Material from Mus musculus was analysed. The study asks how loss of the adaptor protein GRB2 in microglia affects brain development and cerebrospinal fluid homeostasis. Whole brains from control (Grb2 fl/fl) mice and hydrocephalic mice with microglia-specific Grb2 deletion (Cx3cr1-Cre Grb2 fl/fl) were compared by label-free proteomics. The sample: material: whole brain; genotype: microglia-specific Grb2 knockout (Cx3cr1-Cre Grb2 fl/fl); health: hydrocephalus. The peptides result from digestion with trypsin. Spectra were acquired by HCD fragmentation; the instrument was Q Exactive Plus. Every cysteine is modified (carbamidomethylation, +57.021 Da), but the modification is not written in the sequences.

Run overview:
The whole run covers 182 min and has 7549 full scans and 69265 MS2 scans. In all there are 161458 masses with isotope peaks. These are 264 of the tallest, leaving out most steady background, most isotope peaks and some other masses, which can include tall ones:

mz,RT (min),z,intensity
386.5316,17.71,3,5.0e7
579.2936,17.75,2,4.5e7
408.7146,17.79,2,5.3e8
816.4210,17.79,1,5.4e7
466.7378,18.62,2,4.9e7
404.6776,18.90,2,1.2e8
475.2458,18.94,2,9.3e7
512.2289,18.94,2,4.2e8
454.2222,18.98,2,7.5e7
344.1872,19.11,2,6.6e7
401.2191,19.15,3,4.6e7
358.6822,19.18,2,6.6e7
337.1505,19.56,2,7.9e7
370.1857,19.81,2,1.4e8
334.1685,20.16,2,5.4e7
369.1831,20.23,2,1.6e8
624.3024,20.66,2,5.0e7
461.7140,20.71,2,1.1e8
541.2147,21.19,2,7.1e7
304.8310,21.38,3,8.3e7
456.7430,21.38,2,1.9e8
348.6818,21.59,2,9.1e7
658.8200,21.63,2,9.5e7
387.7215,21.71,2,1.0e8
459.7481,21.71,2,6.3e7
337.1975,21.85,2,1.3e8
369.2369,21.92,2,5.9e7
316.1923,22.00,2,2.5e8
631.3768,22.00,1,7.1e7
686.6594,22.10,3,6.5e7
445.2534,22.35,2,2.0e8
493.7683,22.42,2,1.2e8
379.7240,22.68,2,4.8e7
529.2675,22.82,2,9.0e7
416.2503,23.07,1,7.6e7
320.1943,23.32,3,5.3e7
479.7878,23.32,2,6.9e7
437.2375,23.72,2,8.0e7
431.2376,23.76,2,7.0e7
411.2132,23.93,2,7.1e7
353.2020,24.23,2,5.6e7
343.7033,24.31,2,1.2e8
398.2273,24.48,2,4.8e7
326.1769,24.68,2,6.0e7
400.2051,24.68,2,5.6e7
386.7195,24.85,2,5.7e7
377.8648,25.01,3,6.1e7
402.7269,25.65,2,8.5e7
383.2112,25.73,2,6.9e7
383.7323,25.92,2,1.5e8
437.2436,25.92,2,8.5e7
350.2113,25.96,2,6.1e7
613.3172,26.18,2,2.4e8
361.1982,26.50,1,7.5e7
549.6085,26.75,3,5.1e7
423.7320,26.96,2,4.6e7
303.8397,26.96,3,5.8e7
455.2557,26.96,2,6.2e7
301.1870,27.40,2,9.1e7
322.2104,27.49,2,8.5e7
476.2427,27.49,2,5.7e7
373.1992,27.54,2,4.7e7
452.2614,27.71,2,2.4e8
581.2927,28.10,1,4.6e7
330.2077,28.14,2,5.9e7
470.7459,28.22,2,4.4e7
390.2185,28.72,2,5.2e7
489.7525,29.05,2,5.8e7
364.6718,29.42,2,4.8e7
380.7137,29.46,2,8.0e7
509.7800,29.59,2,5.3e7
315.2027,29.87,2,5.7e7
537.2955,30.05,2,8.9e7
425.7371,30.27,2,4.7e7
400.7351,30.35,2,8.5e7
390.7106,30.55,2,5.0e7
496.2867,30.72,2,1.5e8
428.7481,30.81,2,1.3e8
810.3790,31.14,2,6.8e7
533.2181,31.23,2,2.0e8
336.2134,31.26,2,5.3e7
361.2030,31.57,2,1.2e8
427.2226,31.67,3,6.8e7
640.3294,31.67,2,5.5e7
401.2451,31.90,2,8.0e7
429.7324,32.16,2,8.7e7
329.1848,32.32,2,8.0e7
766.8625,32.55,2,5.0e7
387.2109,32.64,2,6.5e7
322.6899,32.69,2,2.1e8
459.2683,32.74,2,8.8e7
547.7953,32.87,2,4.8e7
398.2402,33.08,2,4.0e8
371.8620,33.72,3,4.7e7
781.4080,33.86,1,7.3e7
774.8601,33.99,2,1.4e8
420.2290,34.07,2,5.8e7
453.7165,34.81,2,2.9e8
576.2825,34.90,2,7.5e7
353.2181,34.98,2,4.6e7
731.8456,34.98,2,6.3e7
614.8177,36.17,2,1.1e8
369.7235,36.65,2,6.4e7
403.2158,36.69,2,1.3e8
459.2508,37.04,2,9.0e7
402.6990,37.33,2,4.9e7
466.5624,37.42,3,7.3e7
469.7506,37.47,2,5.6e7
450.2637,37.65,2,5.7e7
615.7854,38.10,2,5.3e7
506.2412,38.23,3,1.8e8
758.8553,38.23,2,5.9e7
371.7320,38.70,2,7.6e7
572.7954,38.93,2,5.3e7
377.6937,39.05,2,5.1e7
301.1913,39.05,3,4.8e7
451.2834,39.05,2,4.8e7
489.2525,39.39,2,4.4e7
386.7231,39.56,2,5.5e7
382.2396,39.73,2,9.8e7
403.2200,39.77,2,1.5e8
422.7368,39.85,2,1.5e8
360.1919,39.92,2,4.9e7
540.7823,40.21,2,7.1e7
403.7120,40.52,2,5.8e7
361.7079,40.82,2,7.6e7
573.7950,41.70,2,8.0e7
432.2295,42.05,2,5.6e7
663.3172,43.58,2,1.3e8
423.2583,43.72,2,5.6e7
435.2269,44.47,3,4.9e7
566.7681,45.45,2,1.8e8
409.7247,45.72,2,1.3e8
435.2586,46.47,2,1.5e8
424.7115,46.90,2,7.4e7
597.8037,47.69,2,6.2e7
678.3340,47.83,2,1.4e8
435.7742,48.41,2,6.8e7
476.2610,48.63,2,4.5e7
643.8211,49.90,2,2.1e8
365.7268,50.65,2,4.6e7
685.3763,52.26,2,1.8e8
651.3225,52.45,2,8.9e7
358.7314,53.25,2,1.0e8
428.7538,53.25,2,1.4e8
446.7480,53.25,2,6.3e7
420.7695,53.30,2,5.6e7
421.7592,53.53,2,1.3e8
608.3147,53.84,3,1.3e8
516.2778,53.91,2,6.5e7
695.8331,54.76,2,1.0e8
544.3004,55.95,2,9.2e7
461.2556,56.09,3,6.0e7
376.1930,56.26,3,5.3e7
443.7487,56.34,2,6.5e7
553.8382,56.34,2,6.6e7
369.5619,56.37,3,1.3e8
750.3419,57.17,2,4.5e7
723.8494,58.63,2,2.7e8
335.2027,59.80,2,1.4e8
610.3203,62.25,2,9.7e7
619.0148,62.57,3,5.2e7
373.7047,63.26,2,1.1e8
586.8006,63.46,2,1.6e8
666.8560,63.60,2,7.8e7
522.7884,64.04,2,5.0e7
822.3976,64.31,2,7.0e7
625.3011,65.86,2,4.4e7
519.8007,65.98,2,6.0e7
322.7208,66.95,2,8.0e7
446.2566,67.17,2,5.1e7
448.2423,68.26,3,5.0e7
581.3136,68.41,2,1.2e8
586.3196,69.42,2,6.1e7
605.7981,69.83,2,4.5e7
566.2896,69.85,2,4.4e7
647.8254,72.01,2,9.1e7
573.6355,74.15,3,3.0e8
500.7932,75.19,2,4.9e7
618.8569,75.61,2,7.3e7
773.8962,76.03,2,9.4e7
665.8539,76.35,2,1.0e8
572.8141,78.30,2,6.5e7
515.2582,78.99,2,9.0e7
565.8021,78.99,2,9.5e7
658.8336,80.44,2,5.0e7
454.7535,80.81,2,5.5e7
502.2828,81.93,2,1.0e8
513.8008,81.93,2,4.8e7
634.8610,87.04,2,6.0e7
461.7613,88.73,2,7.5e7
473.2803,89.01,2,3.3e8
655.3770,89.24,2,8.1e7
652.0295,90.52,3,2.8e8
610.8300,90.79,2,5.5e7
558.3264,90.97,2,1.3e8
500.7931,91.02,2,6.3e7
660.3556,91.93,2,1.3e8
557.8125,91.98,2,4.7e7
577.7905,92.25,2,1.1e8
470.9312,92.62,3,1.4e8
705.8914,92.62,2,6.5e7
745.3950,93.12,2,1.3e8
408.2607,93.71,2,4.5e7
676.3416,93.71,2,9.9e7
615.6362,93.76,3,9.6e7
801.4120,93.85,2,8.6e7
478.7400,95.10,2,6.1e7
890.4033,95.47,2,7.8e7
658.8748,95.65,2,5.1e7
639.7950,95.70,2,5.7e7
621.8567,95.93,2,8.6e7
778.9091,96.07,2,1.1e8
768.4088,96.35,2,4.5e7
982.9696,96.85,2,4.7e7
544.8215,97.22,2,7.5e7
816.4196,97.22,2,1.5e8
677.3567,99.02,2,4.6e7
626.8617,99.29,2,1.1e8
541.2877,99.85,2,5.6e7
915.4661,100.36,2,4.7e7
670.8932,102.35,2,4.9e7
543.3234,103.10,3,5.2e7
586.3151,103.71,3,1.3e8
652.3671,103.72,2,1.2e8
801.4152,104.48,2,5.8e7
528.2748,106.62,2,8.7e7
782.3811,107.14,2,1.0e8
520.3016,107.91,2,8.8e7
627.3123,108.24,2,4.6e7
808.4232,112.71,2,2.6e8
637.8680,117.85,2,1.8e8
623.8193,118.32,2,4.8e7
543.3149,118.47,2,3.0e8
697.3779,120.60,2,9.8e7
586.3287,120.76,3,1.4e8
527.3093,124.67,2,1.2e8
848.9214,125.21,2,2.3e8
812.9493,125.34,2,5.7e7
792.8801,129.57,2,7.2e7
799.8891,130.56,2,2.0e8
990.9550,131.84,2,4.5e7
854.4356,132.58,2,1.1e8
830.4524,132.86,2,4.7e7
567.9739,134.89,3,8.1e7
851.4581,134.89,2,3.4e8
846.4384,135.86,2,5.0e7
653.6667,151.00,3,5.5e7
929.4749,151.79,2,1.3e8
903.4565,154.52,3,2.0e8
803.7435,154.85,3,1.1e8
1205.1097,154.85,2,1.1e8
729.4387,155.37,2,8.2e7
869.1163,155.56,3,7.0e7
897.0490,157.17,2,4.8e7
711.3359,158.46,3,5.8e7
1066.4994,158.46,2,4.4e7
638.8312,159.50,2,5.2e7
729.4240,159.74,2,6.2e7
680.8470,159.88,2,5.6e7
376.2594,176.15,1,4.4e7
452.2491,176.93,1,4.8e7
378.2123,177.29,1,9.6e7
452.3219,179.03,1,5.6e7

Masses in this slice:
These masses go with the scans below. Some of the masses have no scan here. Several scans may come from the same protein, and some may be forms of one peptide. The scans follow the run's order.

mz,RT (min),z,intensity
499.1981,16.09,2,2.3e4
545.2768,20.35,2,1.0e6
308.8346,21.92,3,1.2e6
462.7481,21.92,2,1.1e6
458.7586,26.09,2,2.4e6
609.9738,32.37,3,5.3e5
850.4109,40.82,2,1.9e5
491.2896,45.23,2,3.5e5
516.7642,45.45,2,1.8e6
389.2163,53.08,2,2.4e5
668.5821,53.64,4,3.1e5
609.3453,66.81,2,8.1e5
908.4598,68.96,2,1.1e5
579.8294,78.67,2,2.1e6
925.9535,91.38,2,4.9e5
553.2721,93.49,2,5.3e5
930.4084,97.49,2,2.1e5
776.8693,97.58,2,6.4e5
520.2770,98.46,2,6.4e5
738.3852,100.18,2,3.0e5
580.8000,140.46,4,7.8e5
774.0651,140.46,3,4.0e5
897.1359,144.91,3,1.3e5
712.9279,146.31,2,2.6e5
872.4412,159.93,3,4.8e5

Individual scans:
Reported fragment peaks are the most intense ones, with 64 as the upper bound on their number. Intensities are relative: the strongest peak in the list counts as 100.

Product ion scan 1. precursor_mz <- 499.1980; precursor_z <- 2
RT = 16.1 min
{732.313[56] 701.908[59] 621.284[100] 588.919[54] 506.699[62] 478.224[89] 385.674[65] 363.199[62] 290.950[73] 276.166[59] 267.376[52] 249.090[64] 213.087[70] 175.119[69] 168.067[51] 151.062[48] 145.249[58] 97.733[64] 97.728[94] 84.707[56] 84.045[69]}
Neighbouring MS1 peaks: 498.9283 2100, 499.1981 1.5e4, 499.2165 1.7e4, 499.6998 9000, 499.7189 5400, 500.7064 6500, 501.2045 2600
Suggested sequence: EENM[+15.9949]DTSR
Assignment confidence: probable, 90%
Peak identities:
mz,ion
478.224,y4
175.119,y1
84.045,E-H2O immonium
363.199,y3

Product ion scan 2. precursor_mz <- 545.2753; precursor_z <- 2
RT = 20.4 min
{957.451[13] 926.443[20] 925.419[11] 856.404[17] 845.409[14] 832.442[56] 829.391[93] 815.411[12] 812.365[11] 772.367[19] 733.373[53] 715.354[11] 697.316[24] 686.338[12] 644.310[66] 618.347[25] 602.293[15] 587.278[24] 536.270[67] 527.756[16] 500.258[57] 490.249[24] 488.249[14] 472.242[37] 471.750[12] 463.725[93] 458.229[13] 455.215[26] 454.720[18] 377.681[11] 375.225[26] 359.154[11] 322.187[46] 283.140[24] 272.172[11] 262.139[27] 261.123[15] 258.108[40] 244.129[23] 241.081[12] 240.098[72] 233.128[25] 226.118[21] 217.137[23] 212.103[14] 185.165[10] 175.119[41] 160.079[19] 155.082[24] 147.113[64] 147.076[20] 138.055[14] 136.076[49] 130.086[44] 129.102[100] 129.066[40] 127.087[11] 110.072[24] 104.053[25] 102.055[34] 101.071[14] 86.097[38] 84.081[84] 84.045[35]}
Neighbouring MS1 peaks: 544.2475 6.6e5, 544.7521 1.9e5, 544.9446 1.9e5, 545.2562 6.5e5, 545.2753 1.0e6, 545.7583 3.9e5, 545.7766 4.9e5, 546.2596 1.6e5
Suggested sequence: EQVDKDLDK
Assignment confidence: secure, 99%
Peak identities:
mz,ion
129.102,y1-H2O
84.081,K-NH3 immonium
240.098,b2-H2O
536.270,precursor-H2O++
147.113,y1
832.442,y7
733.373,y6
130.086,y1-NH3
258.108,b2
86.097,L/I immonium
472.242,y4-H2O
84.045,E-H2O immonium
102.055,a1
262.139,y2
375.225,y3
618.347,y5
697.316,b6-H2O
490.249,y4
244.129,y2-H2O
101.071,Q immonium
815.411,y7-NH3
471.750,y8-H2O++
241.081,b2-NH3
925.419,b8-H2O
359.154,internal DKD

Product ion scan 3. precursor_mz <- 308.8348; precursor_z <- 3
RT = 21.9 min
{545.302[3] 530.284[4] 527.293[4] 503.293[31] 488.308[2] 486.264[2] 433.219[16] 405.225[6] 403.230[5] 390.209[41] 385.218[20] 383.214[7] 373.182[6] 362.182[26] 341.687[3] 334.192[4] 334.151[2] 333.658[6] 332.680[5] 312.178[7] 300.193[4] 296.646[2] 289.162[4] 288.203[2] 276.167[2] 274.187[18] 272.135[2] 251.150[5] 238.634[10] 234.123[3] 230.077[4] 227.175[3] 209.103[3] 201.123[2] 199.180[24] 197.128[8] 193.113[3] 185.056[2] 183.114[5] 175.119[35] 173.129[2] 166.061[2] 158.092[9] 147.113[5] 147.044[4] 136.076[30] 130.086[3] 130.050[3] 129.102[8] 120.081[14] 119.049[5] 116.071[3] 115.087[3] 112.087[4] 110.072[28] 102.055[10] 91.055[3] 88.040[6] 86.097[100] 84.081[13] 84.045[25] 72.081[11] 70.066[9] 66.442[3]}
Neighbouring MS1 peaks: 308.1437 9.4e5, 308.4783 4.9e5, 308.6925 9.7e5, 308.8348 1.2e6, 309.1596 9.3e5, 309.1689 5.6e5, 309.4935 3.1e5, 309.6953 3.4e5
Suggested sequence: ELHAAEVR
Assignment confidence: secure, 99%
Peak identities:
mz,ion
86.097,L/I immonium
175.119,y1
110.072,H immonium
362.182,b3-H2O
84.045,E-H2O immonium
385.218,y3-H2O
274.187,y2
433.219,b4-H2O
72.081,V immonium
102.055,a1
158.092,y1-NH3
403.230,y3
251.150,internal LH
332.680,y6-H2O++
527.293,y5-H2O
112.087,R-NH3 immonium
545.302,y5
209.103,internal HA
193.113,y3-H2O++
341.687,y6++

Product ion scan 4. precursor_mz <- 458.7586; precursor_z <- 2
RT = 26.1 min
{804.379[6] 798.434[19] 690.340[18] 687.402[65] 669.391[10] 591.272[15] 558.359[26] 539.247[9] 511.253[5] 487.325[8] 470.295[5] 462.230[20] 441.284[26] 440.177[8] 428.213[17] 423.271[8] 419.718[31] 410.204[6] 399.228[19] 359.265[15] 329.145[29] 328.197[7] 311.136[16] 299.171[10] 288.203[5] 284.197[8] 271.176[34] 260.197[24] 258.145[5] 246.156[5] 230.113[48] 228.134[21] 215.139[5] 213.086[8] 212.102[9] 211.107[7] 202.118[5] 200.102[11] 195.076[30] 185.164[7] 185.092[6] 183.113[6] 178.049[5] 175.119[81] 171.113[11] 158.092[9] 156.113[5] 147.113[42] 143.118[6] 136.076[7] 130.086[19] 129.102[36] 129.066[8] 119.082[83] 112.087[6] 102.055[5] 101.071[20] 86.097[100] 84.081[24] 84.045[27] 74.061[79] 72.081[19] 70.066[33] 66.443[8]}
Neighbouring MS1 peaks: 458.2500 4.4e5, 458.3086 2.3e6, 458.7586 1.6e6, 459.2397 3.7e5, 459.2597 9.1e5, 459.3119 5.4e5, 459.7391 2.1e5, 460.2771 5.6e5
Suggested sequence: TQEAQVLK
Assignment confidence: secure, 99%
Peak identities:
mz,ion
86.097,L/I immonium
74.061,a1
687.402,y6
230.113,b2
147.113,y1
129.102,y1-H2O
329.145,internal QEA
84.045,E-H2O immonium
558.359,y5
260.197,y2
84.081,K-NH3 immonium
228.134,internal QV
101.071,Q immonium
72.081,V immonium
798.434,y7-NH3
399.228,y7-H2O++
130.086,y1-NH3
428.213,internal EAQV
311.136,internal QEA-H2O
359.265,y3
200.102,internal AQ
299.171,internal AQV
669.391,y6-H2O
212.102,b2-H2O
213.086,b2-NH3
487.325,y4
102.055,E immonium
202.118,a2
470.295,y4-NH3

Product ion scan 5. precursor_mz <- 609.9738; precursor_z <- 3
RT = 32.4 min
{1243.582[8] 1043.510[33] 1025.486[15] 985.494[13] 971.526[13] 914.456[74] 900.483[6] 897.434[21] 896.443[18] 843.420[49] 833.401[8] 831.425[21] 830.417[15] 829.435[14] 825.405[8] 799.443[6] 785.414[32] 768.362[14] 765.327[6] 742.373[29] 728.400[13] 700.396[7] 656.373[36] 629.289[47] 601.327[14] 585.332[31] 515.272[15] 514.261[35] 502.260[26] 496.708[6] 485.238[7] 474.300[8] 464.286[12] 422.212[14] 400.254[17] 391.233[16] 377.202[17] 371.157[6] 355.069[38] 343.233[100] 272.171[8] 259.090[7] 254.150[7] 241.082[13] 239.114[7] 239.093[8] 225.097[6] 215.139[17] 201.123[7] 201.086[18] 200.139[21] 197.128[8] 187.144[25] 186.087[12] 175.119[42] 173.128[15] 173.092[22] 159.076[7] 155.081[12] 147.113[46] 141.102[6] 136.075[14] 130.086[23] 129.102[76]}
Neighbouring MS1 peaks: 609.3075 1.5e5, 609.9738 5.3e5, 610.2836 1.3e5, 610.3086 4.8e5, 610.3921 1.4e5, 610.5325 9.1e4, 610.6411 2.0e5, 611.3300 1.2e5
Suggested sequence: KATVGQAEEATIDHTEK
Assignment confidence: secure, 99%
Peak identities:
mz,ion
129.102,y1-H2O
914.456,b9
843.420,y7
629.289,y5
147.113,y1
656.373,b7
514.261,y4
785.414,b8
585.332,b6
742.373,y6
187.144,internal TI-CO
130.086,y1-NH3
173.092,internal AT
897.434,b9-NH3
200.139,b2
201.086,internal AE
896.443,b9-H2O
377.202,y3
215.139,internal TI
400.254,b4
1025.486,y9-H2O
173.128,internal TV-CO
768.362,b15-NH3++
422.212,y7++
985.494,b10
241.082,internal EE-H2O
155.081,internal AT-H2O
186.087,internal GQ
197.128,internal TI-H2O
1243.582,y11
825.405,y7-H2O
201.123,internal TV
259.090,internal EE
239.114,internal HT

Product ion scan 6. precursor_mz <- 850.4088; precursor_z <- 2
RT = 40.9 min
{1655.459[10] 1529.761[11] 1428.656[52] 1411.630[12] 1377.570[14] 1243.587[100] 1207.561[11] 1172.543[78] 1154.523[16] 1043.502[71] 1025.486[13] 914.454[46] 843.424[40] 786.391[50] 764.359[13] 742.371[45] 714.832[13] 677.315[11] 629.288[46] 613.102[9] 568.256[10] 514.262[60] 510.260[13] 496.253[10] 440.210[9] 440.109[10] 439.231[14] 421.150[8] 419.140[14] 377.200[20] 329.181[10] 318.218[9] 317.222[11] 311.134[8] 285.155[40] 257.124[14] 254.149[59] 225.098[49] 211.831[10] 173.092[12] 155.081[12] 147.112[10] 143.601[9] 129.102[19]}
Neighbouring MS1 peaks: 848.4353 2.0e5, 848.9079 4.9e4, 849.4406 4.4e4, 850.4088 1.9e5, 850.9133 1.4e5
Compared with scan 5, the neutral mass is about 128.10 Da lighter. The peaks in common include scan 5's y1, y3, y4, y5, y6, y7 and y11.
Suggested sequence: ATVGQAEEATIDHTEK
Assignment confidence: secure, 99%
Peak identities:
mz,ion
1243.587,y11
1172.543,y10
1043.502,y9
514.262,y4
254.149,b3-H2O
1428.656,y13
914.454,y8
629.288,y5
742.371,y6
843.424,y7
285.155,internal VGQ
377.200,y3
129.102,y1-H2O
1154.523,y10-H2O
439.231,b5-H2O
257.124,internal GQA
1025.486,y9-H2O
714.832,y13++
510.260,b6-H2O
764.359,y14++
173.092,b2
1411.630,y13-NH3
155.081,b2-H2O
677.315,y12-H2O++
496.253,y4-H2O
329.181,b4
147.112,y1
440.210,b5-NH3

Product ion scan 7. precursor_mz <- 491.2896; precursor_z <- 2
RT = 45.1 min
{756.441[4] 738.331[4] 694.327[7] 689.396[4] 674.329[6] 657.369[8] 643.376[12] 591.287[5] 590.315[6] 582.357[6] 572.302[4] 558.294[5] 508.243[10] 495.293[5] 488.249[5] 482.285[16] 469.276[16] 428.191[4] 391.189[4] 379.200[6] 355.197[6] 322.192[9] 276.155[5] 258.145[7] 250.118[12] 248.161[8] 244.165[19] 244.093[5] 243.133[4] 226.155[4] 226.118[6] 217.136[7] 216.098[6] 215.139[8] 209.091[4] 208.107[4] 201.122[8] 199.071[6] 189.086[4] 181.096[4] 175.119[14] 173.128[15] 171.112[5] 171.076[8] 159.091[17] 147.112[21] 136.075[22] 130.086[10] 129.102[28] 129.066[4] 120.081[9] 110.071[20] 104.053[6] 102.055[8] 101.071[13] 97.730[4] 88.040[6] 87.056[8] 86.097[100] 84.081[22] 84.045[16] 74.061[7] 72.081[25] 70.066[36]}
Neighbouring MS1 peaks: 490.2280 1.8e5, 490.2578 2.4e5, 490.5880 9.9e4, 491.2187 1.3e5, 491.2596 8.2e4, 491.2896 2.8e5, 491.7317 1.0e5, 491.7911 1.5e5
Suggested sequence: QSAILPQPK
Assignment confidence: favoured, 80%
Competing matches: other (outside chance, 20%)
Peak identities:
mz,ion
86.097,L/I immonium
70.066,P immonium
129.102,y1-H2O
84.081,K-NH3 immonium
147.112,y1
244.165,y2
482.285,precursor-H2O++
469.276,y4
84.045,Q-NH3 immonium
101.071,a1
130.086,y1-NH3
199.071,b2-NH3
582.357,y5
216.098,b2
355.197,y3-NH3
495.293,b5-H2O
226.155,y2-H2O

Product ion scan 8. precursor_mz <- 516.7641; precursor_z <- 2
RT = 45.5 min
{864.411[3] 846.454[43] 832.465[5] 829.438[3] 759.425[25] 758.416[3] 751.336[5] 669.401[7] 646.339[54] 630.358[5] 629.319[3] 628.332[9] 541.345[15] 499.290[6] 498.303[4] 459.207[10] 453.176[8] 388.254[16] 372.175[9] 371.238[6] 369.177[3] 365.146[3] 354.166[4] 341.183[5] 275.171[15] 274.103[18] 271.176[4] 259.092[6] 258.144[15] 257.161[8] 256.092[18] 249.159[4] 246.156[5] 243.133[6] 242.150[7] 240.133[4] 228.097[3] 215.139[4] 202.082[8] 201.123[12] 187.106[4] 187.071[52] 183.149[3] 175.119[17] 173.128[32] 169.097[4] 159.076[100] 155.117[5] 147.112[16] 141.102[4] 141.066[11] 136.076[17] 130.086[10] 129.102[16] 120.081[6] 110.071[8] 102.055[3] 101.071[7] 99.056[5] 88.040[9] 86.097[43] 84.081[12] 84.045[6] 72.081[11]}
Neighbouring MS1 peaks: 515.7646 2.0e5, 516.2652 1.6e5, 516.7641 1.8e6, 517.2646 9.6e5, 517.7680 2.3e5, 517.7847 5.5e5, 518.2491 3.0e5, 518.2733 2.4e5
Suggested sequence: DASLEELQK
Assignment confidence: secure, 99%
Peak identities:
mz,ion
159.076,a2
646.339,y5
187.071,b2
86.097,L/I immonium
846.454,y7
173.128,internal SL-CO
759.425,y6
274.103,b3
256.092,b3-H2O
129.102,y1-H2O
388.254,y3
147.112,y1
258.144,y2-NH3
275.171,y2
201.123,internal SL
84.081,K-NH3 immonium
459.207,internal SLEE
130.086,y1-NH3
88.040,a1
628.332,y5-H2O
372.175,internal LEE
257.161,y2-H2O
101.071,Q immonium
242.150,internal LQ
84.045,E-H2O immonium
259.092,internal EE
243.133,internal LE
499.290,y4-H2O
215.139,internal LE-CO
354.166,internal LEE-H2O
102.055,E immonium
369.177,b4-H2O

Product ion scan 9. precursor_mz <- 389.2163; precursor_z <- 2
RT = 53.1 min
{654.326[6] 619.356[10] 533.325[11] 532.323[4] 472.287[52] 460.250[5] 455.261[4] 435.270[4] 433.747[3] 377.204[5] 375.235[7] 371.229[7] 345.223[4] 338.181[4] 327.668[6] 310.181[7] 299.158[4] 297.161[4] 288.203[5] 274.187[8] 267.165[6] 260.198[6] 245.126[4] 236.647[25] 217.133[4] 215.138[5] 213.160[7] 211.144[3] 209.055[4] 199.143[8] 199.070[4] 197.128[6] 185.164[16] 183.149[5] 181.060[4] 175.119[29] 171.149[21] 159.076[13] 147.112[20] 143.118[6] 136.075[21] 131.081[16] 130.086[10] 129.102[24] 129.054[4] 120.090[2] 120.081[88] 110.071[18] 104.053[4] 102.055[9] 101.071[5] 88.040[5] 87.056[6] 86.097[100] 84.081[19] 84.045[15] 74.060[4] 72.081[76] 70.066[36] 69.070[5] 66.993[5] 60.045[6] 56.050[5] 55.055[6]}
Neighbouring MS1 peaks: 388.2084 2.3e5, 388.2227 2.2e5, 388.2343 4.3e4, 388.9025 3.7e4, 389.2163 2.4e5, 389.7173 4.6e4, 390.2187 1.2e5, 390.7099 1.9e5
Suggested sequence: SAFPLSR
Assignment confidence: probable, 90%
Peak identities:
mz,ion
86.097,L/I immonium
120.081,F immonium
472.287,y4
70.066,P immonium
175.119,y1
236.647,y4++
131.081,a2
159.076,b2
619.356,y5
375.235,y3
310.181,y5++
60.045,a1
183.149,internal PL-CO
245.126,y2-NH3
455.261,y4-NH3
211.144,internal PL

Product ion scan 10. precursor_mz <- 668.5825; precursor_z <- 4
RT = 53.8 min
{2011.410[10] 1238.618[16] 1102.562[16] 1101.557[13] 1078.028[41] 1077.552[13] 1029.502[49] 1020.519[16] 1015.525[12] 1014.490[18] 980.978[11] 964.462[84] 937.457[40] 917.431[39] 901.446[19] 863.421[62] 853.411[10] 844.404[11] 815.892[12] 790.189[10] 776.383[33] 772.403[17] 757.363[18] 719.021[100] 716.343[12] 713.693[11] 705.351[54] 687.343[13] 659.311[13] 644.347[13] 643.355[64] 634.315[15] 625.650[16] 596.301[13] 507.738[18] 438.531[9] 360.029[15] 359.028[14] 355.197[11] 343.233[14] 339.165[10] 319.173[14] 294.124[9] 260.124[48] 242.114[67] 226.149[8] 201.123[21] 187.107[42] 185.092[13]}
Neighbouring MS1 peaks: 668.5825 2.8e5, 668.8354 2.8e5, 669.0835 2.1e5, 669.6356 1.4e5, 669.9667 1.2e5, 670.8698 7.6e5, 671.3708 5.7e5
Suggested sequence: SVTSAAPPSPATTHQHSLEEPSNGIR
Assignment confidence: probable, 90%
Peak identities:
mz,ion
719.021,y20+++
242.114,internal TSA-H2O
643.355,y6
1029.502,y19++
260.124,internal TSA
187.107,b2
1078.028,y20++
937.457,y17++
776.383,b23+++
901.446,y8
772.403,y7
1102.562,y10 13C
1238.618,y11
1101.557,y10
596.301,b7-H2O
980.978,y18++
844.404,y15-H2O++
853.411,y15++

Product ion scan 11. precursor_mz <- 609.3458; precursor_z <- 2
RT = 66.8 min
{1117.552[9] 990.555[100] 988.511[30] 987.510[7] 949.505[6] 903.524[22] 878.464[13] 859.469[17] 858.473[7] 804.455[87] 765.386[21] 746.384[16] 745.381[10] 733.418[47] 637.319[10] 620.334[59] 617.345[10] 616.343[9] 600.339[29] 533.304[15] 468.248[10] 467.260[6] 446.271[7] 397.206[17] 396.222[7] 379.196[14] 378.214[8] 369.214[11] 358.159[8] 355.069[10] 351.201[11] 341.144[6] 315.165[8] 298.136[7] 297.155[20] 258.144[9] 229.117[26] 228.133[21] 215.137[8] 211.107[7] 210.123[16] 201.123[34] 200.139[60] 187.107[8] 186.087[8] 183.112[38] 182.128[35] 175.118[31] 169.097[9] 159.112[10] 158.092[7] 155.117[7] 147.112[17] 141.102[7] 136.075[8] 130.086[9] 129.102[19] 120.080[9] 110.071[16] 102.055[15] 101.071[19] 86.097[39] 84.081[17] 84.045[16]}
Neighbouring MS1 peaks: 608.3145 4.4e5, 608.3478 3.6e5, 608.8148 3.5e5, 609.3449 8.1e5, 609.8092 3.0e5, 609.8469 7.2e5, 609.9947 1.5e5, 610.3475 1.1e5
Suggested sequence: QVSVALSSGTIR
Assignment confidence: secure, 99%
Peak identities:
mz,ion
990.555,y10
804.455,y8
200.139,a2
620.334,y6
733.418,y7
86.097,L/I immonium
183.112,internal LS-H2O
201.123,internal LS
175.118,y1
600.339,precursor-H2O++
903.524,y9
228.133,b2
297.155,b3-H2O
101.071,a1
397.206,b4-NH3
84.045,Q-NH3 immonium
210.123,b2-H2O
533.304,y5
468.248,b5-NH3
159.112,internal VS-CO
169.097,internal VS-H2O
258.144,internal SVA
187.107,internal VS
315.165,b3
215.137,internal TI
211.107,b2-NH3
298.136,b3-NH3
396.222,b4-H2O
158.092,y1-NH3
446.271,y4
467.260,b5-H2O
Apparently also in the isolation window: VEELEQELAR, charge 2, m/z 608.31; its peaks: b2 229.117, b3 358.159, y5 616.343, y6 745.381, y8 987.510

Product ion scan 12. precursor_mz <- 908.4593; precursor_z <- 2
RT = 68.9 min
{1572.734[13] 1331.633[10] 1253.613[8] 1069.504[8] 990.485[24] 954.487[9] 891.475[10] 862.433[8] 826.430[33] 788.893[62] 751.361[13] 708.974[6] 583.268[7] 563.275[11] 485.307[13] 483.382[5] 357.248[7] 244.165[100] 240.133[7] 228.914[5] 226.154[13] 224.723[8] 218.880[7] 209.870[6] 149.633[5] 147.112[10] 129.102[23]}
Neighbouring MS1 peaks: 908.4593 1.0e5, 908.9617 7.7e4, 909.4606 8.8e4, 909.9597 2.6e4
Suggested sequence: [-17.0265]-QKPPEAEVQPEDGALPK
Assignment confidence: secure, 99%
Peak identities:
mz,ion
244.165,y2
788.893,y15++
826.430,y8
990.485,b9
129.102,y1-H2O
485.307,y5
226.154,y2-H2O
1572.734,b15
563.275,b5
147.112,y1
954.487,y9
862.433,b8
240.133,b2
357.248,y3
583.268,internal PEDGAL

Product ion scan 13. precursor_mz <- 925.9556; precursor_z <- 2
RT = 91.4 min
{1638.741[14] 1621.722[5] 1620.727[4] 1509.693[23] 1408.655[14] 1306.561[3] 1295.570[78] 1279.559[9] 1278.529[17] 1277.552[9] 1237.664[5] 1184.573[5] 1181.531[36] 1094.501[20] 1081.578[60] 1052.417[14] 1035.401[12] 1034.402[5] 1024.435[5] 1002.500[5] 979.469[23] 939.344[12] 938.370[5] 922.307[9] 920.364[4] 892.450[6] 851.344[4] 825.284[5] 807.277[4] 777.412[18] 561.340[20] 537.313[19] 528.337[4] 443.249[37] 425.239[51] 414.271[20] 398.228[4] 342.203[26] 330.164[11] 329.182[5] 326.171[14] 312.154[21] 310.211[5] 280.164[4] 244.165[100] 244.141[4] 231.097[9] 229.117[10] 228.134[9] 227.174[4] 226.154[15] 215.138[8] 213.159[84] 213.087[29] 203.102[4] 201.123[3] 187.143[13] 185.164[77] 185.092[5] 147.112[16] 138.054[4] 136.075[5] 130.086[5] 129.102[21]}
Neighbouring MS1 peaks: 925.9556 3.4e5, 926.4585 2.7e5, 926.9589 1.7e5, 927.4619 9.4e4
Suggested sequence: IVETINSDSDSEFGIPK
Assignment confidence: secure, 99%
Peak identities:
mz,ion
244.165,y2
213.159,b2
1295.570,y12
185.164,a2
425.239,b4-H2O
443.249,b4
1181.531,y11
213.087,internal ET-H2O
342.203,b3
1509.693,y14
979.469,y9
312.154,internal VET-H2O
129.102,y1-H2O
414.271,y4
561.340,y5
1094.501,y10
777.412,y7
147.112,y1
226.154,y2-H2O
1408.655,y13
1638.741,y15
187.143,internal TI-CO
330.164,internal VET
229.117,internal VE
1277.552,y12-H2O
231.097,internal ET
228.134,internal IN
215.138,internal TI
1621.722,y15-NH3
130.086,y1-NH3
329.182,internal TIN
203.102,internal ET-CO
1620.727,y15-H2O
201.123,internal VE-CO

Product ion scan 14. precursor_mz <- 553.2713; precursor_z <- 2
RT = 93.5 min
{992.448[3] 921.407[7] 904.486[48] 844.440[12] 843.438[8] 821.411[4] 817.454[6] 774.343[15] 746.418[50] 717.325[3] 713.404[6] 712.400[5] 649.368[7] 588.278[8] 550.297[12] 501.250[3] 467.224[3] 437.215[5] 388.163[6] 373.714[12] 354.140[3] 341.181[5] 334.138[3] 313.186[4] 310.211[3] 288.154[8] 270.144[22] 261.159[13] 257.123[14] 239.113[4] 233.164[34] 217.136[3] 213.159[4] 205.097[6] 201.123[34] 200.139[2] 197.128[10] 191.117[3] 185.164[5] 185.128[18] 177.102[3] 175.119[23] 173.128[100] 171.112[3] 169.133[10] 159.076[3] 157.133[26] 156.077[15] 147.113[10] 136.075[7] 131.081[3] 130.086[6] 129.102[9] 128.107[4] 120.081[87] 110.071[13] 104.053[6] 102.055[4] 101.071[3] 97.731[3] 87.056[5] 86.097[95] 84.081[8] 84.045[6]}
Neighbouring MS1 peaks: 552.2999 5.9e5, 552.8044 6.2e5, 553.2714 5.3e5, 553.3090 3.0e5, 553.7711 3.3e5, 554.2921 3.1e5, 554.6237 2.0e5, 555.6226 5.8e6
Suggested sequence: LAFGESLMTH
Assignment confidence: secure, 99%
Peak identities:
mz,ion
86.097,L/I immonium
120.081,F immonium
157.133,a2
185.128,b2
774.343,y7
156.077,y1
257.123,y2
110.071,H immonium
588.278,y5
921.407,y8
388.163,y3
84.045,E-H2O immonium
104.053,M immonium
239.113,y2-H2O
102.055,E immonium
501.250,y4
717.325,y6
992.448,y9
334.138,internal FGE

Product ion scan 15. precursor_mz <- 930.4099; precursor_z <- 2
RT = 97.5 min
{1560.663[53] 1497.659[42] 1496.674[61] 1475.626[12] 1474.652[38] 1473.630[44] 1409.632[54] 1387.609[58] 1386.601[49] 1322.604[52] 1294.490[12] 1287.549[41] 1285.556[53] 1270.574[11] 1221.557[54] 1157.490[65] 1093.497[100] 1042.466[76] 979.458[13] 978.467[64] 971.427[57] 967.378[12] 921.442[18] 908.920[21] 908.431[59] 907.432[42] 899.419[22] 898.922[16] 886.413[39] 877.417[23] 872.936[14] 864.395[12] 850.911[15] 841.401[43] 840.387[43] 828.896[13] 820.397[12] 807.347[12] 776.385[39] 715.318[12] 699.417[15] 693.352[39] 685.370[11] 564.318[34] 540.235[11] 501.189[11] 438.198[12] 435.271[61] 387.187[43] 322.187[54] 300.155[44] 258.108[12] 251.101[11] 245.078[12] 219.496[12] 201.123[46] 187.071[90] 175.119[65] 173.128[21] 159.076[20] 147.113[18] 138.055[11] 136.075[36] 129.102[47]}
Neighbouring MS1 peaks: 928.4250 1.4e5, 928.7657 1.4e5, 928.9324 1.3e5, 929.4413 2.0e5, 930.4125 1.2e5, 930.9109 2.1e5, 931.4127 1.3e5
Suggested sequence: GEISSTQDAMM[+15.9949]EEIFR
Assignment confidence: probable, 95%
Peak identities:
mz,ion
1093.497,y9-CH4SO
187.071,b2
1042.466,y8
175.119,y1
1157.490,y9
978.467,y8-CH4SO
435.271,y3
1496.674,y13-CH4SO
1387.609,y11 13C
971.427,y7
1221.557,y10-CH4SO
1409.632,y12-CH4SO
322.187,y2
1285.556,y10
1560.663,y13
1322.604,y11-CH4SO
1386.601,y11
201.123,internal IS
300.155,b3
1473.630,y12
387.187,b4
840.387,y6
907.432,y7-CH4SO
693.352,y5
564.318,y4
173.128,internal IS-CO
159.076,a2

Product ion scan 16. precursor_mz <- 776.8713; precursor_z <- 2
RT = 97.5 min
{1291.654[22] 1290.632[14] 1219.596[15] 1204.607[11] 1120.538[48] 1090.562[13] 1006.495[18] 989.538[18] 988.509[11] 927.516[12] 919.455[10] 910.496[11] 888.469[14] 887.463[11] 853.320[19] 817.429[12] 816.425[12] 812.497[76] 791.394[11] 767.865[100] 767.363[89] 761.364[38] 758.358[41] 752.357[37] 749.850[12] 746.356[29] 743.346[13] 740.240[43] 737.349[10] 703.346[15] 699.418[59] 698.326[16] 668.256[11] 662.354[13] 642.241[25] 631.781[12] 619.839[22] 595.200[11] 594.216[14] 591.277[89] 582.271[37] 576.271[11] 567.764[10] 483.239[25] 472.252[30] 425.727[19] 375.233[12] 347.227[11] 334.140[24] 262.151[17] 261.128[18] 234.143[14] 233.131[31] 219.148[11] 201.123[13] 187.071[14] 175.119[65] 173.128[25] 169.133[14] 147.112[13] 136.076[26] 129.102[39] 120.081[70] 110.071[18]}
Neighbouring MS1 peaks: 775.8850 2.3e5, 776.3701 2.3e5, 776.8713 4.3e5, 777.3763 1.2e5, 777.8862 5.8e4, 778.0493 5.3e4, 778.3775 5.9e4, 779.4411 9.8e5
Suggested sequence: DAFVNSQEWTLSR
Assignment confidence: secure, 99%
Peak identities:
mz,ion
767.865,precursor-H2O++
120.081,F immonium
175.119,y1
1120.538,y9
334.140,b3
1006.495,y8
262.151,y2
1219.596,y10
187.071,b2
662.354,y5
375.233,y3
791.394,y6
919.455,y7

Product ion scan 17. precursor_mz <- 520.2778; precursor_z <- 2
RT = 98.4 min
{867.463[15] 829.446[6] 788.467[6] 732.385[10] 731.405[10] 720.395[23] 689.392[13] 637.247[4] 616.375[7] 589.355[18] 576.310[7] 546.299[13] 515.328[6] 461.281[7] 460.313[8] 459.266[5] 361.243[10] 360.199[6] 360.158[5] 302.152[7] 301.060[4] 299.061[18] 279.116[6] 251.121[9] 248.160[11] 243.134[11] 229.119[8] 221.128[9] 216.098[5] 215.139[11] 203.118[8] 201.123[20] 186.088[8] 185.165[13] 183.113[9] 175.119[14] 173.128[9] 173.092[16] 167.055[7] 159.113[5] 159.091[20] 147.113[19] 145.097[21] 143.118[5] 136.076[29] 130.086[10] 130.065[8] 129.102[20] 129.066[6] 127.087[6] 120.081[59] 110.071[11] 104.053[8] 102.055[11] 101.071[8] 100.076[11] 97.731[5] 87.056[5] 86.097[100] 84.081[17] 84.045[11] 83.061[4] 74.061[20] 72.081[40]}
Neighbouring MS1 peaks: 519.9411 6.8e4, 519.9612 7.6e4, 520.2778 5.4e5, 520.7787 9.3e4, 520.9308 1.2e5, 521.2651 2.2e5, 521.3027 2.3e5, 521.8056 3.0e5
Suggested sequence: ATFMEVLTK
Assignment confidence: secure, 99%
Peak identities:
mz,ion
86.097,L/I immonium
120.081,F immonium
72.081,V immonium
720.395,y6
145.097,a2
201.123,internal EV-CO
129.102,y1-H2O
74.061,T immonium
147.113,y1
589.355,y5
84.081,K-NH3 immonium
173.092,b2
867.463,y7
248.160,y2
84.045,E-H2O immonium
215.139,internal LT
102.055,E immonium
361.243,y3
130.086,y1-NH3
251.121,internal FM-CO
229.119,internal EV
104.053,M immonium
460.313,y4
302.152,b3-H2O
279.116,internal FM
360.158,internal MEV

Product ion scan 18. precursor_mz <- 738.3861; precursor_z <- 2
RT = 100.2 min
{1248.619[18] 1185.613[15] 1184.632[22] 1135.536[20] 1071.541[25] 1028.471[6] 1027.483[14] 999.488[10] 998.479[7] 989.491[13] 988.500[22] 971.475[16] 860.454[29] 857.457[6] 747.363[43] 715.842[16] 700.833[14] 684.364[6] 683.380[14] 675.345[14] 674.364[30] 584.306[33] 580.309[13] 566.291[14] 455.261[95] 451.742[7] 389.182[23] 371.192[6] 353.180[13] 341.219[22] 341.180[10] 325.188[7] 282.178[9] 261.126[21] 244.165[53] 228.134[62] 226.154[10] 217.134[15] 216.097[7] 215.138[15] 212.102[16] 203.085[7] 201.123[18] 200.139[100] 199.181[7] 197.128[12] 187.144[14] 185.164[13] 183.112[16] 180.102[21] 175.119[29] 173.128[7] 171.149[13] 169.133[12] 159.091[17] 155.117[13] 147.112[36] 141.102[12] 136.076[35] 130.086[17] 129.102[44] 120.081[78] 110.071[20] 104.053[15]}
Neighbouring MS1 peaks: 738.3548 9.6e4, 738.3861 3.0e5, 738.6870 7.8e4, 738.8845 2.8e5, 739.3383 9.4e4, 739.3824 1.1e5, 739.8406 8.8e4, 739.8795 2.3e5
Suggested sequence: NILM[+15.9949]QLYEPNPK
Assignment confidence: probable, 90%
Peak identities:
mz,ion
200.139,a2
455.261,y4
228.134,b2
244.165,y2
129.102,y1-H2O
747.363,y6
147.112,y1
136.076,Y immonium
584.306,y5
860.454,y7
1071.541,y9-CH4SO
389.182,internal LM[+15.9949]Q
1184.632,y10-CH4SO
988.500,y8
341.219,b3
261.126,internal LM[+15.9949]
1135.536,y9
1248.619,y10
130.086,y1-NH3
971.475,y8-NH3
212.102,internal PN
104.053,M immonium
566.291,y5-H2O
341.180,y3-NH3
226.154,y2-H2O

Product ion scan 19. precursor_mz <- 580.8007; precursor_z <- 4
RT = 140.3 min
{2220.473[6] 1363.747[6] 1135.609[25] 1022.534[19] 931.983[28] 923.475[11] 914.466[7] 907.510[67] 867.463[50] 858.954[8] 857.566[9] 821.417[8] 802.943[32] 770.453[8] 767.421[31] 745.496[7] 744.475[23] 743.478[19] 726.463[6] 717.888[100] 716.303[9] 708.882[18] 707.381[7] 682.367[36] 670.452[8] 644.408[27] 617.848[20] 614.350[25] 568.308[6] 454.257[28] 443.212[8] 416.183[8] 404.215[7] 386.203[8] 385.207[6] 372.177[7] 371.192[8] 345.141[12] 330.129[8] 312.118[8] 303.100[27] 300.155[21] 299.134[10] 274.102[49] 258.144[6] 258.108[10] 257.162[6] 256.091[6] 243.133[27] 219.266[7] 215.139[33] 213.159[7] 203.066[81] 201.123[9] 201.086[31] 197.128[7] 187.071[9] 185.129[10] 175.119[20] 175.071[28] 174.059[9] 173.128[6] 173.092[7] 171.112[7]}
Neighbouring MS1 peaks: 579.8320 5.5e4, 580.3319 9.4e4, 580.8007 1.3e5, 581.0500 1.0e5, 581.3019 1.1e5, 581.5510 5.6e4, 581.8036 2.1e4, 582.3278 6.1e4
Suggested sequence: SDAALEEAVAEVLDHRPIEQK
Assignment confidence: secure, 99%
Peak identities:
mz,ion
717.888,y12++
203.066,b2
907.510,y7
867.463,y15++
274.102,b3
682.367,y11++
215.139,internal LE-CO
802.943,y14++
201.086,internal EA
767.421,y13++
931.983,y16++
175.071,a2
454.257,y7++
243.133,internal LE
1135.609,y9
614.350,y5
300.155,internal EAV
617.848,y10++
1022.534,y8
708.882,y12-H2O++
345.141,b4
923.475,y16-NH3++
185.129,internal AL
258.108,internal EQ
187.071,internal DA
716.303,b7
858.954,y15-NH3++
770.453,y6
312.118,internal EEA-H2O
371.192,internal IEQ
330.129,internal EEA
386.203,y3-H2O
443.212,internal ALEE
213.159,internal VL
171.112,internal AV
404.215,y3
372.177,internal LEE
173.092,internal EA-CO
1363.747,y11
258.144,y2-NH3
256.091,b3-H2O
385.207,internal AALE
257.162,y2-H2O
568.308,y9++

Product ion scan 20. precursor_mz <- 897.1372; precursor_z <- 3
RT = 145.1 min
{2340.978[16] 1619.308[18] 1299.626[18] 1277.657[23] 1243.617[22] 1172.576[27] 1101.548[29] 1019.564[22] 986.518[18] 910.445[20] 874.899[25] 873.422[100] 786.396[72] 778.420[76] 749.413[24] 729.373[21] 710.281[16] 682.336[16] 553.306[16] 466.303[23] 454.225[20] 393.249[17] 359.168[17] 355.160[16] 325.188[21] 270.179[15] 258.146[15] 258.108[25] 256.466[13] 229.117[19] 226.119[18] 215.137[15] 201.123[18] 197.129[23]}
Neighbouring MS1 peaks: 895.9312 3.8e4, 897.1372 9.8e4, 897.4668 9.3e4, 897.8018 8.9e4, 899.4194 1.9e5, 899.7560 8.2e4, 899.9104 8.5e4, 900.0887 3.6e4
Suggested sequence: VAVPVPVQEVEIDAAADLSGPQEVEK
Assignment confidence: probable, 90%
Peak identities:
mz,ion
873.422,y8
786.396,y7
1101.548,y10
1172.576,y11
258.108,internal QE
197.129,internal VP
466.303,b5
1243.617,y12
729.373,y6
325.188,internal PVQ
454.225,internal PVQE
229.117,internal EV
226.119,internal PQ
986.518,y9
201.123,internal LS
393.249,internal VPVP
682.336,internal PVQEVE
355.160,internal PQE
258.146,y2-H2O
270.179,b3

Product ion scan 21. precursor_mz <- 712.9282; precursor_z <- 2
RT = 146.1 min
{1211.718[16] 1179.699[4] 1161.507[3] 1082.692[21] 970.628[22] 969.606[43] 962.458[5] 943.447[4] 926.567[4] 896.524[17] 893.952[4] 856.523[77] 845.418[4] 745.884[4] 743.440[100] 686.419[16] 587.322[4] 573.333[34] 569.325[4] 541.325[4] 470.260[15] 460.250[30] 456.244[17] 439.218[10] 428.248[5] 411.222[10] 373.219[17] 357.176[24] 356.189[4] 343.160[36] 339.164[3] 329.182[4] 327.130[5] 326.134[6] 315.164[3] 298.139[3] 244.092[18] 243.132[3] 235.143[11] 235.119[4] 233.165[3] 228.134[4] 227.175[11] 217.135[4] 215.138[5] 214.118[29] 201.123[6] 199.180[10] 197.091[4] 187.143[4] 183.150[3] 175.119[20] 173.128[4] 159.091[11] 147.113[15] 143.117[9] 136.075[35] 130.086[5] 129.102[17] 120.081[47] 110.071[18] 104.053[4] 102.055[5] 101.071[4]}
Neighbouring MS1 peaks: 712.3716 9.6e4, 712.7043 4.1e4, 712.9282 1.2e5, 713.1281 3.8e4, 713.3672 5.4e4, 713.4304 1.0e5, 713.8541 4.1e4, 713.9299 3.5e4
Suggested sequence: VNELLLGILSPTR
Assignment confidence: secure, 99%
Peak identities:
mz,ion
743.440,y7
856.523,y8
969.606,y9
343.160,b3
573.333,y5
460.250,y4
214.118,b2
357.176,internal NEL
1082.692,y10
175.119,y1
244.092,internal NE
373.219,y3
456.244,b4
686.419,y6
470.260,internal NELL
227.175,internal LL
199.180,internal LL-CO
439.218,b4-NH3
326.134,b3-NH3
201.123,internal LS
215.138,internal EL-CO
102.055,E immonium
428.248,a4
569.325,b5
356.189,y3-NH3
197.091,b2-NH3
173.128,internal LS-CO
243.132,internal EL
315.164,a3
339.164,internal NEL-H2O

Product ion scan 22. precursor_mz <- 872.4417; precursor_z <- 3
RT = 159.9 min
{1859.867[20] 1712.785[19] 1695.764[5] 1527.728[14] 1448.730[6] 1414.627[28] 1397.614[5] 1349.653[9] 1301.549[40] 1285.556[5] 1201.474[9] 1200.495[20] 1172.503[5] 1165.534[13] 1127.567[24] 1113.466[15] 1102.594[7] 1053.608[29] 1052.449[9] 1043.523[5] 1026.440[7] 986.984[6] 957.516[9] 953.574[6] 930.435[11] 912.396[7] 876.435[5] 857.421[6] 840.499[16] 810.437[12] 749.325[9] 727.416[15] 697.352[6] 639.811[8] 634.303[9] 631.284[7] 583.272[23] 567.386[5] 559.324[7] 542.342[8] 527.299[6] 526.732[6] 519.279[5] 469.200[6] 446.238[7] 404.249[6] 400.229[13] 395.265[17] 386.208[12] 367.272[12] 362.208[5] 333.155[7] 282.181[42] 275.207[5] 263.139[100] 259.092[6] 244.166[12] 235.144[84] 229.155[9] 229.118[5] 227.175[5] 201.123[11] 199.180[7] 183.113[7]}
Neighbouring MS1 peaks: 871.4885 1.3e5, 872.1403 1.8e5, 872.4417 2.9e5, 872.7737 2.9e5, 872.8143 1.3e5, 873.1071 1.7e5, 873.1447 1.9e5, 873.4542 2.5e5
Suggested sequence: VYVPALIFGQLLTSSNYDDDEKK
Assignment confidence: probable, 90%
Peak identities:
mz,ion
263.139,b2
235.144,a2
282.181,internal PAL
1301.549,y11
1414.627,y12
1127.567,y20++
1859.867,y16
1200.495,y10
1712.785,y15
395.265,internal PALI
1113.466,y9
1527.728,y13
930.435,y16++
634.303,y5
749.325,y6
199.180,internal LI-CO
1026.440,y8
912.396,y7
446.238,internal IFGQ
333.155,internal FGQ
986.984,y17++
404.249,y3
1043.523,y18++
275.207,y2
519.279,y4
1695.764,y15-NH3
1397.614,y12-NH3
227.175,internal LI
362.208,b3

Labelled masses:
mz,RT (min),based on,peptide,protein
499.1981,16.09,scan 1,EENM[+15.9949]DTSR,Zer1
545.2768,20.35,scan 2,EQVDKDLDK,Prune1
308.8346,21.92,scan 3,ELHAAEVR,Stmn3
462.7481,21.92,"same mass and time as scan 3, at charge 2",ELHAAEVR,Stmn3
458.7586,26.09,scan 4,TQEAQVLK,Stmn3
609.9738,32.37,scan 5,KATVGQAEEATIDHTEK,Akap5
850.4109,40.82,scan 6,ATVGQAEEATIDHTEK,Akap5
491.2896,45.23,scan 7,QSAILPQPK (uncertain),"Set, if the peptide is right"
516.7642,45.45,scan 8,DASLEELQK,Stmn3
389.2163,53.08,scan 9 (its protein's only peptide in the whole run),SAFPLSR,Nkiras2 (rests on one peptide)
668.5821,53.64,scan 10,SVTSAAPPSPATTHQHSLEEPSNGIR,Akap5
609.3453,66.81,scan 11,QVSVALSSGTIR,Nudcd3
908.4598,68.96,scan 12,[-17.0265]-QKPPEAEVQPEDGALPK,Akap5
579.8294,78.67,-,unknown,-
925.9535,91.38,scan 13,IVETINSDSDSEFGIPK,Top2b
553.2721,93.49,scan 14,LAFGESLMTH,Blmh
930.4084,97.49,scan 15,GEISSTQDAMM[+15.9949]EEIFR,Blmh
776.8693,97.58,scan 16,DAFVNSQEWTLSR,Agap1
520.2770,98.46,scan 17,ATFMEVLTK,Nf1
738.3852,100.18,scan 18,NILM[+15.9949]QLYEPNPK,Sparcl1
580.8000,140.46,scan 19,SDAALEEAVAEVLDHRPIEQK,Prune1
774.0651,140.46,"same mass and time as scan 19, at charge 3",SDAALEEAVAEVLDHRPIEQK,Prune1
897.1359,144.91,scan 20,VAVPVPVQEVEIDAAADLSGPQEVEK,Nudcd3
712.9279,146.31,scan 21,VNELLLGILSPTR,Zer1
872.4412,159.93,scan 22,VYVPALIFGQLLTSSNYDDDEKK,Top2b

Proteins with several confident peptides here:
- Scans 1 and 21: 2 peptides of Protein zer-1 homolog (Zer1, Q80ZJ6). These scans cover residues 491-503 and 772-779 of its 779 residues.
- Scans 2 and 19: 2 peptides of Exopolyphosphatase PRUNE1 (Prune1, Q8BIW1). These scans cover residues 113-133 and 382-390 of its 454 residues.
- Scans 3, 4 and 8: 3 peptides of Stathmin-3 (Stmn3, O70166). These scans cover residues 79-87, 98-105 and 162-169 of its 180 residues.
- Scans 5, 6, 10 and 12: 4 peptides of A-kinase anchor protein 5 (Akap5, D3YVF0). These scans cover residues 96-112, 254-279 and 377-393 of its 745 residues.
- Scans 11 and 20: 2 peptides of NudC domain-containing protein 3 (Nudcd3, Q8R1N4). These scans cover residues 106-131 and 216-227 of its 363 residues.
- Scans 13 and 22: 2 peptides of DNA topoisomerase 2-beta (Top2b, Q64511). These scans cover residues 144-166 and 1503-1519 of its 1612 residues.
- Scans 14 and 15: 2 peptides of Bleomycin hydrolase (Blmh, Q8R016). These scans cover residues 203-218 and 363-372 of its 455 residues.